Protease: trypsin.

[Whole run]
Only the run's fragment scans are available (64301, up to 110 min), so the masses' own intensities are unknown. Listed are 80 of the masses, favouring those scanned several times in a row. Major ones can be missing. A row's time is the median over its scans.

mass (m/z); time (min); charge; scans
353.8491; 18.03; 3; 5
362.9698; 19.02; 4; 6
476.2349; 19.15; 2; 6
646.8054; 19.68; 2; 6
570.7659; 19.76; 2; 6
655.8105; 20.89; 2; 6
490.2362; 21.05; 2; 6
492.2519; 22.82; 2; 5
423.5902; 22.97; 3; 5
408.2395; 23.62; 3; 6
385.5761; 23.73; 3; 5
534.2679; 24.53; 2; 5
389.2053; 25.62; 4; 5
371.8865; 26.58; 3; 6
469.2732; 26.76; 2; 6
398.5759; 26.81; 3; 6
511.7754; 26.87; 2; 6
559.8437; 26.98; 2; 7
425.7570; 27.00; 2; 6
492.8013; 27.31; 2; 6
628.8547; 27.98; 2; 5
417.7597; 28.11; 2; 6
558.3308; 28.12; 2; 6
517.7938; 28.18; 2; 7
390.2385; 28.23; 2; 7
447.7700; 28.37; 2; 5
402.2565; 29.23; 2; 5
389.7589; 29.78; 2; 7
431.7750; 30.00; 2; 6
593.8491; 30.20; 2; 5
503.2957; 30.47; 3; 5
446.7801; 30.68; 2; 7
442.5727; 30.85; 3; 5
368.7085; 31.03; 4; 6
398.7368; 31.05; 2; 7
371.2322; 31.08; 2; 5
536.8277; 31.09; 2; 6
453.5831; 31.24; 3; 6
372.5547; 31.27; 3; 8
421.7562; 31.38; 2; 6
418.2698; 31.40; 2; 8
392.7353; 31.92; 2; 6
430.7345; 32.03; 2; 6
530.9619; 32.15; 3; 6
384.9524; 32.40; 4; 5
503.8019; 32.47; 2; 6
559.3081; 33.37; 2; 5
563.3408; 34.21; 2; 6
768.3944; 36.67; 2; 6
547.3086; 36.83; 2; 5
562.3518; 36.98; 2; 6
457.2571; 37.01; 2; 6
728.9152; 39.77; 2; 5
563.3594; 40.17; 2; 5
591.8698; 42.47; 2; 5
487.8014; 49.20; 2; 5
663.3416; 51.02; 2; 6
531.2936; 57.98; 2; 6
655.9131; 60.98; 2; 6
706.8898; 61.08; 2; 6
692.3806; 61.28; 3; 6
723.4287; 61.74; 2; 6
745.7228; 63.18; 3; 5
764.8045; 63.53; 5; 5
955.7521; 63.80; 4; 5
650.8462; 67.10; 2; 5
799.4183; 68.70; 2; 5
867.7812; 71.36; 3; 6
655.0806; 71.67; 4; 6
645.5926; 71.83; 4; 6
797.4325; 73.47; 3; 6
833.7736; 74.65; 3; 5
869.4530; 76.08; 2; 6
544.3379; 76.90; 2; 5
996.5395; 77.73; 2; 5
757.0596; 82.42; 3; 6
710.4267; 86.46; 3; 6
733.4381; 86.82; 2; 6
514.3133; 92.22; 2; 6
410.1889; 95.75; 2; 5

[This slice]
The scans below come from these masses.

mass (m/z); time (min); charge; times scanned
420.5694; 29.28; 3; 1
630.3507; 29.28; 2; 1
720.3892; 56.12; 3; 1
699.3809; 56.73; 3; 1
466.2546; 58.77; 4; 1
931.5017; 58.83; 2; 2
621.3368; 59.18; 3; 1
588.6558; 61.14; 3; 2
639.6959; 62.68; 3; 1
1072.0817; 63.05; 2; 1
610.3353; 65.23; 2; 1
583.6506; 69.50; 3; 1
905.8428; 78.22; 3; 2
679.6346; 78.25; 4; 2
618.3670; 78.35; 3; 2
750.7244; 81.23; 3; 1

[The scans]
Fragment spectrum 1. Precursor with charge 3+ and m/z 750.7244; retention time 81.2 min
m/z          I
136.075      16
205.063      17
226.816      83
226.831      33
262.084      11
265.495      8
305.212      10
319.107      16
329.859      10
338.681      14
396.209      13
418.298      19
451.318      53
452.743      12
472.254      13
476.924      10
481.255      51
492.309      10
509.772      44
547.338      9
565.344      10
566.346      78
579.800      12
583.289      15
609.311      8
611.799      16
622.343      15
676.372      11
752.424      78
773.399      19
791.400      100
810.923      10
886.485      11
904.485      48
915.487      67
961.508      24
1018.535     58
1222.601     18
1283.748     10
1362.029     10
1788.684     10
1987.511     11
First choice: [+304.2071]-IEEDLGGM[+15.9949]GLYWDK[+304.2071]
Confidence: confident
Close rivals: -
Fragment matches: 136.08 immonium Y | 205.06 internal GM[+15.9949] | 262.08 internal GGM[+15.9949] | 305.21 intact tag | 319.11 internal GGM[+15.9949]G | 418.30 b1 | 451.32 y1 | 547.34 b2 | 566.35 y2 | 676.37 b3 | 752.42 y3 | 773.40 b4-H2O | 791.40 b4 | 886.49 b5-H2O | 904.49 b5 | 915.49 y4 | 961.51 b6 | 1018.54 b7 | 1222.60 b9

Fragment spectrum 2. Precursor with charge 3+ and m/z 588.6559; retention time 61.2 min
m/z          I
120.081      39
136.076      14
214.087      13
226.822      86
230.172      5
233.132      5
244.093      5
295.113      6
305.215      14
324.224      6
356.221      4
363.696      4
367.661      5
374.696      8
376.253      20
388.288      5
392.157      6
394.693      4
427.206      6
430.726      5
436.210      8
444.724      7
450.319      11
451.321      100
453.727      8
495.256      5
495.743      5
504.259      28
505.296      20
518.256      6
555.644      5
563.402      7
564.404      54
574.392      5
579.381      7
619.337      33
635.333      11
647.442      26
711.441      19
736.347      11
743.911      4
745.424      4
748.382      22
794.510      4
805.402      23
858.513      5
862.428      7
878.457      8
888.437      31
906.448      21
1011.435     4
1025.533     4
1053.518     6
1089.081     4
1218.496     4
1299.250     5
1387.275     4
First choice: [+304.2071]-AENEGTFM[+15.9949]LK[+304.2071]
Confidence: confident
Close rivals: -
Fragment matches: 120.08 immonium F | 244.09 internal EN | 295.11 internal FM[+15.9949] | 305.22 intact tag | 324.22 y3-CH4SO++ | 356.22 y3++ | 376.25 b1 | 451.32 y1 | 505.30 b2 | 564.40 y2 | 619.34 b3 | 647.44 y3-CH4SO | 711.44 y3 | 748.38 b4 | 794.51 y4-CH4SO | 805.40 b5 | 858.51 y4 | 878.46 a6 | 888.44 b6-H2O | 906.45 b6 | 1053.52 b7

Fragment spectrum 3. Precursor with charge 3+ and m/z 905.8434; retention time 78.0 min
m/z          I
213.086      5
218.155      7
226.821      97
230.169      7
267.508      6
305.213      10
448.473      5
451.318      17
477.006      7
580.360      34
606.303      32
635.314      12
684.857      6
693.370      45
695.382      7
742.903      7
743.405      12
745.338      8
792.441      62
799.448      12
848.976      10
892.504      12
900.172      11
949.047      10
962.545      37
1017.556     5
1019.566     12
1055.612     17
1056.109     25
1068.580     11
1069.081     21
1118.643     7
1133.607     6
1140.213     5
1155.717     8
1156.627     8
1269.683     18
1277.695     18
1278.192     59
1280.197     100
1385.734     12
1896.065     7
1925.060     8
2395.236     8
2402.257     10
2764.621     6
First choice: [+304.2071]-GEDGQILRPDVIVNLPDEK[+304.2071]
Confidence: confident
Close rivals: -
Fragment matches: 213.09 internal PD | 305.21 intact tag | 451.32 y1 | 580.36 y2 | 606.30 b3 | 684.86 b10-NH3++ | 693.37 b10++ | 695.38 y3 | 742.90 b11++ | 743.41 b11++ isotope | 792.44 y4 | 799.45 b12++ | 848.98 b13++ | 900.17 precursor-NH3+++ | 962.55 b15++ | 1017.56 b7 | 1019.57 y6 | 1055.61 y16++ | 1056.11 y16++ isotope | 1068.58 b17++ | 1069.08 b17++ isotope | 1118.64 y7 | 1156.63 b8-NH3 | 1385.73 b10

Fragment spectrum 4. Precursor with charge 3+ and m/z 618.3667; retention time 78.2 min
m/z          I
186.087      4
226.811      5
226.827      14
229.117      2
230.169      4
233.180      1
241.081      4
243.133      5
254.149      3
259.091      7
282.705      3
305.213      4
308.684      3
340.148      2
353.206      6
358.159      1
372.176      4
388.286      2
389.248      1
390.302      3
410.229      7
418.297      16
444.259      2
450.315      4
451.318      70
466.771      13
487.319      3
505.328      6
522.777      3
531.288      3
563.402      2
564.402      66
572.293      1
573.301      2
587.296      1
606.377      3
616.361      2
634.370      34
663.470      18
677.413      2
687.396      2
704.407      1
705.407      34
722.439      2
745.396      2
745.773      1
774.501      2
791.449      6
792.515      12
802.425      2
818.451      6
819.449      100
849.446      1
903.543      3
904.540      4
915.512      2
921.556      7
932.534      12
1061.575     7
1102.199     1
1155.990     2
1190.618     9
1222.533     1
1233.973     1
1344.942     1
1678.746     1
First choice: [+304.2071]-ISEANIEEVIK[+304.2071]
Confidence: confident
Close rivals: -
Fragment matches: 186.09 internal AN | 229.12 internal EV | 241.08 internal EE-H2O | 243.13 internal IE | 259.09 internal EE | 282.71 y2++ | 305.21 intact tag | 340.15 internal EEV-H2O | 358.16 internal EEV | 372.18 internal IEE | 390.30 a1 | 418.30 b1 | 451.32 y1 | 487.32 b2-H2O | 505.33 b2 | 564.40 y2 | 606.38 a3 | 616.36 b3-H2O | 634.37 b3 | 663.47 y3 | 677.41 a4 | 687.40 b4-H2O | 705.41 b4 | 774.50 y4-H2O | 791.45 a5 | 792.52 y4 | 802.43 b5-NH3 | 819.45 b5 | 903.54 y5-H2O | 904.54 a6 | 915.51 b6-NH3 | 921.56 y5 | 932.53 b6 | 1061.58 b7 | 1190.62 b8

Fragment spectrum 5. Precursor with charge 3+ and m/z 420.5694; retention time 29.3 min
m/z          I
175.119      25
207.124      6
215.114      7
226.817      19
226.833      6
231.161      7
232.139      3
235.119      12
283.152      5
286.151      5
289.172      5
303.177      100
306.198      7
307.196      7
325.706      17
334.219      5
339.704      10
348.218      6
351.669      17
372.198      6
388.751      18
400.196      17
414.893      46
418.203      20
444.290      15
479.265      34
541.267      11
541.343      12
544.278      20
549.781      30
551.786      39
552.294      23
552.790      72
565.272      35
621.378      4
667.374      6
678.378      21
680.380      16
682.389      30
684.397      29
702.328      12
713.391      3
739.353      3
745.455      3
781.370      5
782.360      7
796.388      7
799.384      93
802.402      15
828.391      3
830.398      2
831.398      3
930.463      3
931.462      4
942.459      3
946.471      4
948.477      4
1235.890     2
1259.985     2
First choice: [+304.2071]-RPHFDAGR
Confidence: confident
Close rivals: -
Fragment matches: 175.12 y1 | 207.12 internal PH-CO | 215.11 y2-NH3 | 231.16 b1++ | 232.14 y2 | 235.12 internal PH | 286.15 y3-NH3 | 303.18 y3 | 339.70 b3-NH3++ | 348.22 b3++ | 351.67 y6++ | 400.20 y7++ | 414.89 precursor-NH3+++ | 418.20 y4 | 479.27 b5++ | 541.34 b2-NH3 | 565.27 y5 | 702.33 y6 | 781.37 y7-H2O | 782.36 y7-NH3 | 799.38 y7

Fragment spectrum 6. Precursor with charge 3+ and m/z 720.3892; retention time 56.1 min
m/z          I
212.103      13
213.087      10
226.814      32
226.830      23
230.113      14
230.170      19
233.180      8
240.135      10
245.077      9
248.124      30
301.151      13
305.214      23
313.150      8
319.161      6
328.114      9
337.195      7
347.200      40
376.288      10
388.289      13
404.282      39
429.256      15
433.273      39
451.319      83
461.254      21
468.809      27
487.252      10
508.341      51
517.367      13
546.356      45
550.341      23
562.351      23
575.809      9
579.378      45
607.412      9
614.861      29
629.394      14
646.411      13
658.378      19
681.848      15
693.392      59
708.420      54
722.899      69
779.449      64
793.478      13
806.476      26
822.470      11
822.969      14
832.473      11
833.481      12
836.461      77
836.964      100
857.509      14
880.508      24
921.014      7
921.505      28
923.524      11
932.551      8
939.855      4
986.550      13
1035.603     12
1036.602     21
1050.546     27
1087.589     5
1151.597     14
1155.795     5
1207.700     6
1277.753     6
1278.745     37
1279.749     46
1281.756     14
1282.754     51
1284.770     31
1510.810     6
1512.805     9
First choice: [+304.2071]-QLM[+15.9949]LDETQTAEQK[+304.2071]
Confidence: confident
Close rivals: -
Fragment matches: 301.15 internal QTA | 305.21 intact tag | 433.27 b1 | 451.32 y1 | 546.36 b2 | 562.35 y2-NH3 | 579.38 y2 | 629.39 b3-CH4SO | 693.39 b3 | 708.42 y3 | 806.48 b4 | 857.51 b5-CH4SO | 880.51 y5 | 921.51 b5 | 986.55 b6-CH4SO | 1050.55 b6 | 1087.59 b7-CH4SO | 1151.60 b7
Probable second peptide in the scan: [+304.2071]-VIEGEVGK[+304.2071] [z=2] - 508.34 y2 | 517.37 b2 | 607.41 y3 | 646.41 b3 | 793.48 y5 | 832.47 b5 | 1035.60 y7

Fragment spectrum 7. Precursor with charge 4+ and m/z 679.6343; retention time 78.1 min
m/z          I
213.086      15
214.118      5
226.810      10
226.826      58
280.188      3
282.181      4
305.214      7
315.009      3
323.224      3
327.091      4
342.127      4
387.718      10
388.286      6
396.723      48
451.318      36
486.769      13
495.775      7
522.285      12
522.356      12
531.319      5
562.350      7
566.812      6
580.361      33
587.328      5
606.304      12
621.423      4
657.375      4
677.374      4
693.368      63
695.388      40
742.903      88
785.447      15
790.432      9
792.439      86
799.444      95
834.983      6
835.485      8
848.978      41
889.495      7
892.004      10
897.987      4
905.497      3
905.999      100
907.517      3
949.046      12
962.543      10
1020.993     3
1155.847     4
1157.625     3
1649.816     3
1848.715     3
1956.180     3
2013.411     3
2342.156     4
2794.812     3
Same neutral mass as scan 3, at another charge and at about the same time. The peaks in common include that scan's b11++, b12++, b13++, b15++, y1, y2, y3 and y4.
First choice: [+304.2071]-GEDGQILRPDVIVNLPDEK[+304.2071]
Confidence: confident
Close rivals: -
Fragment matches: 213.09 internal PD | 214.12 internal VN | 305.21 intact tag | 342.13 internal PDE | 387.72 y4-H2O++ | 396.72 y4++ | 451.32 y1 | 562.35 y2-H2O | 580.36 y2 | 587.33 b8++ | 606.30 b3 | 677.37 y3-H2O | 693.37 b10++ | 695.39 y3 | 742.90 b11++ | 790.43 b12-H2O++ | 792.44 y4 | 799.44 b12++ | 848.98 b13++ | 906.00 b14++ | 962.54 b15++

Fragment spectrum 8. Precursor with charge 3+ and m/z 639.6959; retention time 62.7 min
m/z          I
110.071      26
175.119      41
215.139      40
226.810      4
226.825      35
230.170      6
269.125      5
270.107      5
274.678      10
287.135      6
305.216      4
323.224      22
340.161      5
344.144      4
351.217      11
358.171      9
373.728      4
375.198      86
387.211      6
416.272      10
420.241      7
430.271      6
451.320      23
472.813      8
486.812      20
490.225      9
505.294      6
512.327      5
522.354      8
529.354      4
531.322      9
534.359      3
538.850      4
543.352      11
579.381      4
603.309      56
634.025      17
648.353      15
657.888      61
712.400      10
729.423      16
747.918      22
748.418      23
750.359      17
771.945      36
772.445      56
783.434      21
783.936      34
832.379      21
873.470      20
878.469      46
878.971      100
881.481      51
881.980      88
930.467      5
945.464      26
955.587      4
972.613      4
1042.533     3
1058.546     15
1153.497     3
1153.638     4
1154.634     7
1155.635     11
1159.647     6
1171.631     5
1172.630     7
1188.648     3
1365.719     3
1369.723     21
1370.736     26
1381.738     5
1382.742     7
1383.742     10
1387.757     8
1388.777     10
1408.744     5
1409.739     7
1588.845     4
First choice: [+304.2071]-SRPTIIINDLDAER
Confidence: confident
Close rivals: -
Fragment matches: 175.12 y1 | 274.68 b2++ | 287.14 y2-NH3 | 305.22 intact tag | 344.14 internal DLD | 358.17 y3-NH3 | 373.73 b4++ | 375.20 y3 | 430.27 b5++ | 486.81 b6++ | 490.23 y4 | 531.32 b2-NH3 | 543.35 b7++ | 603.31 y5 | 634.03 precursor-NH3+++ | 657.89 b9++ | 729.42 b4-NH3 | 771.95 b11++ | 772.45 b11++ isotope | 832.38 y7 | 945.46 y8 | 955.59 b6-NH3 | 972.61 b6 | 1058.55 y9 | 1171.63 y10 | 1369.72 y12 | 1370.74 y12 isotope

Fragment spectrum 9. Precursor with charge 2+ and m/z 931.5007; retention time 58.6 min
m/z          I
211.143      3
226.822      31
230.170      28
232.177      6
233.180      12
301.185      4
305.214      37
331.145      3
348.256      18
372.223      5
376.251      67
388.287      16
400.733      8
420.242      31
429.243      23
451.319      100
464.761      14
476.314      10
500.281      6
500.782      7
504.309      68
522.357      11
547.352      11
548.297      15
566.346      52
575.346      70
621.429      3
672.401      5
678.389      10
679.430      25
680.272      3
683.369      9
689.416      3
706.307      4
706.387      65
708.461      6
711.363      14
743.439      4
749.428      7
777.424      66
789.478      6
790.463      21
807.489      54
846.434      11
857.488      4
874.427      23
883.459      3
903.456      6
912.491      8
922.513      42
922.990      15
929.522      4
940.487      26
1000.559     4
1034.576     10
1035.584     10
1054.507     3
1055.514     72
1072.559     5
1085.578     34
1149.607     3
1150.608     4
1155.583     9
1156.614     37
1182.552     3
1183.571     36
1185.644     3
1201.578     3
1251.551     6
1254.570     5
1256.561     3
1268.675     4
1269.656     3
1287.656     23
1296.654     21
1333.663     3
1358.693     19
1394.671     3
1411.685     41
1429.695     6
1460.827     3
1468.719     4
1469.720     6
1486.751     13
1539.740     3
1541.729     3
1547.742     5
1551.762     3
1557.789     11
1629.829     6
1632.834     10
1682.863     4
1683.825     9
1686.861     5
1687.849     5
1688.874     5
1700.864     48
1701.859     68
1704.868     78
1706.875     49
First choice: [+304.2071]-AQAMAYDQIDK[+304.2071]
Confidence: confident
Close rivals: -
Fragment matches: 305.21 intact tag | 331.15 internal QAM | 348.26 a1 | 376.25 b1 | 451.32 y1 | 476.31 a2 | 504.31 b2 | 547.35 a3 | 566.35 y2 | 575.35 b3 | 678.39 a4 | 679.43 y3 | 706.39 b4 | 749.43 a5 | 777.42 b5 | 789.48 y4-H2O | 790.46 y4-NH3 | 807.49 y4 | 912.49 a6 | 922.51 y5 | 922.99 precursor-NH3++ | 940.49 b6 | 1055.51 b7 | 1085.58 y6 | 1155.58 a8 | 1156.61 y7 | 1183.57 b8 | 1269.66 y8-H2O | 1287.66 y8 | 1296.65 b9 | 1358.69 y9 | 1411.69 b10 | 1469.72 y10-NH3 | 1486.75 y10

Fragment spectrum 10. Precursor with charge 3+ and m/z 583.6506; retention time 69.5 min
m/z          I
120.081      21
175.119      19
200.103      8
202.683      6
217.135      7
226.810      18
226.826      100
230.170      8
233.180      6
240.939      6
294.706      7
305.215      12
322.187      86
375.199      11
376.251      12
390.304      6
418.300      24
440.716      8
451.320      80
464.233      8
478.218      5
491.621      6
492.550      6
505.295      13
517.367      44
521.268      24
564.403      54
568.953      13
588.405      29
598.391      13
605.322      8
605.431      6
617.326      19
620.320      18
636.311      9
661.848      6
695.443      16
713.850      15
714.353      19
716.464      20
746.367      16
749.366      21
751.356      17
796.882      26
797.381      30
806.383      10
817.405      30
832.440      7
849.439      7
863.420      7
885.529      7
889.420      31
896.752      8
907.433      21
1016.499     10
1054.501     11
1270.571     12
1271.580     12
Compared with scan 2, this peptide measures about 15.02 Da lighter. Recurring here: scan 2's b1, b2, y1 and y2.
First choice: [+304.2071]-AEN[+0.9840]EGTFMLK[+304.2071]
Confidence: confident
Close rivals: -
Fragment matches: 120.08 immonium F | 305.22 intact tag | 376.25 b1 | 451.32 y1 | 505.30 b2 | 564.40 y2 | 620.32 b3 | 695.44 y3 | 749.37 b4 | 806.38 b5 | 889.42 b6-H2O | 907.43 b6 | 1054.50 b7

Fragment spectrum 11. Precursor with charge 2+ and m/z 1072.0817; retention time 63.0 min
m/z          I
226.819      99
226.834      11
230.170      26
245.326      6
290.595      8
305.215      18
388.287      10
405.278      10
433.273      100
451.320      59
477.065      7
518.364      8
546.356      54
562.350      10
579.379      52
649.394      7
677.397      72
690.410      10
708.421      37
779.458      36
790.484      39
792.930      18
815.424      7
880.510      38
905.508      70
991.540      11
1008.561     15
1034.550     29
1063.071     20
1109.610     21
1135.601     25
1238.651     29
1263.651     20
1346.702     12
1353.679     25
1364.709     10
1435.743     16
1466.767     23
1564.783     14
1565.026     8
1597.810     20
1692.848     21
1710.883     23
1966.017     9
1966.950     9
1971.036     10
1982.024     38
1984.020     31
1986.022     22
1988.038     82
Against scan 6, this peptide measures about 16.00 Da lighter. Shared peaks include scan 6's b1, b2, y1, y2, y3 and y5. Shifted by that mass: that scan's b3 to 677.40, b4 to 790.48, b5 to 905.51, b6 to 1034.55, b7 to 1135.60.
First choice: [+304.2071]-QLMLDETQTAEQK[+304.2071]
Confidence: confident
Close rivals: -
Fragment matches: 305.22 intact tag | 405.28 a1 | 433.27 b1 | 451.32 y1 | 518.36 a2 | 546.36 b2 | 562.35 y2-NH3 | 579.38 y2 | 677.40 b3 | 690.41 y3-H2O | 708.42 y3 | 779.46 y4 | 790.48 b4 | 880.51 y5 | 905.51 b5 | 991.54 y6-NH3 | 1008.56 y6 | 1034.55 b6 | 1063.07 precursor-H2O++ | 1109.61 y7 | 1135.60 b7 | 1238.65 y8 | 1263.65 b8 | 1346.70 b9-H2O | 1353.68 y9 | 1364.71 b9 | 1435.74 b10 | 1466.77 y10 | 1564.78 b11 | 1597.81 y11 | 1692.85 b12 | 1710.88 y12

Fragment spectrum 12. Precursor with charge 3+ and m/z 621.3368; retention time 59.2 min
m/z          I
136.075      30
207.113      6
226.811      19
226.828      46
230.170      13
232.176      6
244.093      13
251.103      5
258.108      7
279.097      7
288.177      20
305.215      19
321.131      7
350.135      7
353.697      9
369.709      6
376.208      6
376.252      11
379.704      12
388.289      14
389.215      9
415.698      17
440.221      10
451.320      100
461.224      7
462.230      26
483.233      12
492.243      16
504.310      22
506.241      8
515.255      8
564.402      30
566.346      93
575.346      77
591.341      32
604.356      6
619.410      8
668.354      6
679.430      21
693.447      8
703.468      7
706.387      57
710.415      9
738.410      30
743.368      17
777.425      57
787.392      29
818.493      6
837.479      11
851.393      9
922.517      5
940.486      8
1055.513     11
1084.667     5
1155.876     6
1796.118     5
The same neutral mass as scan 9, at another charge. The peaks in common include that scan's b4, b5, b6, b7, y1, y2, y3 and y5.
First choice: [+304.2071]-AQAMAYDQIDK[+304.2071]
Confidence: confident
Close rivals: -
Fragment matches: 136.08 immonium Y | 244.09 internal DQ | 251.10 internal YD-CO | 279.10 internal YD | 305.22 intact tag | 350.14 internal AYD | 376.25 b1 | 451.32 y1 | 504.31 b2 | 566.35 y2 | 575.35 b3 | 679.43 y3 | 706.39 b4 | 777.43 b5 | 922.52 y5 | 940.49 b6 | 1055.51 b7

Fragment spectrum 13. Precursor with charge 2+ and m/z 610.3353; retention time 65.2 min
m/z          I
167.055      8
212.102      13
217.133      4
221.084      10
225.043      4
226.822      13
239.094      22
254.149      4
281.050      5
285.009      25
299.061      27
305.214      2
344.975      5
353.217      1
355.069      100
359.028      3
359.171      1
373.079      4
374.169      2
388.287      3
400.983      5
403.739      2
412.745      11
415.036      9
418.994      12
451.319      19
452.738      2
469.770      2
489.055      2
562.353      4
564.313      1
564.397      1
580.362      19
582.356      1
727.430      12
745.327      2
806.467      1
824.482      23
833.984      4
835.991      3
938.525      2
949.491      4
First choice: [+42.0106]-AAPNPFEK[+304.2071]
Confidence: confident
Close rivals: -
Fragment matches: 254.15 a3 | 305.21 intact tag | 359.17 internal NPF | 374.17 internal PFE | 403.74 y4-H2O++ | 412.75 y4++ | 451.32 y1 | 469.77 y5++ | 562.35 y2-H2O | 580.36 y2 | 727.43 y3 | 806.47 y4-H2O | 824.48 y4 | 938.53 y5

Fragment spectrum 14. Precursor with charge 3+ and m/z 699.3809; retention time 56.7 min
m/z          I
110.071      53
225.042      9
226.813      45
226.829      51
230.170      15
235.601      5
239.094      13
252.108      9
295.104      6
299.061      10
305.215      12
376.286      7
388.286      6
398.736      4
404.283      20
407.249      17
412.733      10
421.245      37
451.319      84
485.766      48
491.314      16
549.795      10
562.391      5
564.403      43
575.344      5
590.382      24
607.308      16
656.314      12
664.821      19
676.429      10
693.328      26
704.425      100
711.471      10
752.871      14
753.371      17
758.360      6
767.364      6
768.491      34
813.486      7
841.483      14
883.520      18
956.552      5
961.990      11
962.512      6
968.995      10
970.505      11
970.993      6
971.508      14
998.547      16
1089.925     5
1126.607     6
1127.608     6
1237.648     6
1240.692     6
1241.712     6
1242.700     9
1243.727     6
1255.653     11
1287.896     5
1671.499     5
First choice: [+304.2071]-VSVNHEQDDGFIK[+304.2071]
Confidence: confident
Close rivals: -
Fragment matches: 110.07 immonium H | 252.11 internal NH | 305.22 intact tag | 376.29 a1 | 404.28 b1 | 412.73 b5-NH3++ | 421.25 b5++ | 451.32 y1 | 485.77 b6++ | 491.31 b2 | 549.80 b7++ | 562.39 a3 | 564.40 y2 | 590.38 b3 | 607.31 b8++ | 656.31 b9-NH3++ | 664.82 b9++ | 676.43 a4 | 693.33 b10++ | 704.43 b4 | 711.47 y3 | 758.36 b11-NH3++ | 768.49 y4 | 813.49 a5 | 841.48 b5 | 883.52 y5 | 998.55 y6 | 1126.61 y7 | 1127.61 y7 isotope | 1255.65 y8

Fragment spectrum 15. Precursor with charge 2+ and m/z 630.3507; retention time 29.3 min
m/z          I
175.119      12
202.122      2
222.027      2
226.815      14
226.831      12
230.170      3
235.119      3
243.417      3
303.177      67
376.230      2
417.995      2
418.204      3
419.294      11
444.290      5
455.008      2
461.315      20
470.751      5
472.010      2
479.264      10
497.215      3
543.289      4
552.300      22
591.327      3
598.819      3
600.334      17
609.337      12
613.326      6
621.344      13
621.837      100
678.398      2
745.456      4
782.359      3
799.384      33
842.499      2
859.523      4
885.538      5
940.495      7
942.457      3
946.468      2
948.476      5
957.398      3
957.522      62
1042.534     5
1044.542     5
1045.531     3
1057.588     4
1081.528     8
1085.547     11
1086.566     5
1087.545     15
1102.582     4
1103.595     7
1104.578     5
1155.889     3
The same neutral mass as scan 5, in a different charge state and at about the same time. Shared peaks include scan 5's b5++, y1, y3, y4 and y7.
First choice: [+304.2071]-RPHFDAGR
Confidence: fairly confident
Close rivals: -
Fragment matches: 175.12 y1 | 235.12 internal PH | 303.18 y3 | 418.20 y4 | 461.32 b1 | 470.75 b5-NH3++ | 479.26 b5++ | 497.22 internal PHFD | 543.29 b7++ | 621.34 precursor-H2O++ | 621.84 precursor-NH3++ | 678.40 b3-NH3 | 782.36 y7-NH3 | 799.38 y7 | 842.50 b4 | 940.50 b5-NH3 | 957.52 b5

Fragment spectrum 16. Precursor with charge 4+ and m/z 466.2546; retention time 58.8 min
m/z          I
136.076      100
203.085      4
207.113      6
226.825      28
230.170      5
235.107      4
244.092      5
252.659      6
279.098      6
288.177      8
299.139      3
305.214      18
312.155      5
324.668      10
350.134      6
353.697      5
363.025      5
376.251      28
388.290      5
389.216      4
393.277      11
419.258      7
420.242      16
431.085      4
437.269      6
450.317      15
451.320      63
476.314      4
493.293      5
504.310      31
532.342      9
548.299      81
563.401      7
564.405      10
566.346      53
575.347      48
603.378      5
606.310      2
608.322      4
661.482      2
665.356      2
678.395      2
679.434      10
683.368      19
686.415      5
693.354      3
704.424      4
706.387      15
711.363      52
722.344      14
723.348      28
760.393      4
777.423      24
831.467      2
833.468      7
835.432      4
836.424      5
The same neutral mass as scan 12, in a different charge state and at about the same time. The peaks in common include scan 12's b1, b2, b3, b4, b5, y1, y2 and y3.
First choice: [+304.2071]-AQAMAYDQIDK[+304.2071]
Confidence: confident
Close rivals: -
Fragment matches: 136.08 immonium Y | 203.09 internal AM | 207.11 internal AY-CO | 235.11 internal AY | 244.09 internal DQ | 279.10 internal YD | 305.21 intact tag | 350.13 internal AYD | 376.25 b1 | 451.32 y1 | 476.31 a2 | 504.31 b2 | 566.35 y2 | 575.35 b3 | 678.40 a4 | 679.43 y3 | 706.39 b4 | 760.39 b5-NH3 | 777.42 b5

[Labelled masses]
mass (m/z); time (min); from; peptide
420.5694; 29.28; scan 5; [+304.2071]-RPHFDAGR
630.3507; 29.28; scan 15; [+304.2071]-RPHFDAGR
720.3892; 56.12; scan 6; [+304.2071]-QLM[+15.9949]LDETQTAEQK[+304.2071]
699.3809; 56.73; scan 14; [+304.2071]-VSVNHEQDDGFIK[+304.2071]
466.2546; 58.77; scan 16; [+304.2071]-AQAMAYDQIDK[+304.2071]
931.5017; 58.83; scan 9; [+304.2071]-AQAMAYDQIDK[+304.2071]
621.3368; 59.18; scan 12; [+304.2071]-AQAMAYDQIDK[+304.2071]
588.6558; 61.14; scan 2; [+304.2071]-AENEGTFM[+15.9949]LK[+304.2071]
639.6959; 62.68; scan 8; [+304.2071]-SRPTIIINDLDAER
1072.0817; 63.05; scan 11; [+304.2071]-QLMLDETQTAEQK[+304.2071]
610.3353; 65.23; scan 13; [+42.0106]-AAPNPFEK[+304.2071]
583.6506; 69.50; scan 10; [+304.2071]-AEN[+0.9840]EGTFMLK[+304.2071]
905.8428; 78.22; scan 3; [+304.2071]-GEDGQILRPDVIVNLPDEK[+304.2071]
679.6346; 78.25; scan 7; [+304.2071]-GEDGQILRPDVIVNLPDEK[+304.2071]
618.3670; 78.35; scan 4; [+304.2071]-ISEANIEEVIK[+304.2071]
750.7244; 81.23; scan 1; [+304.2071]-IEEDLGGM[+15.9949]GLYWDK[+304.2071]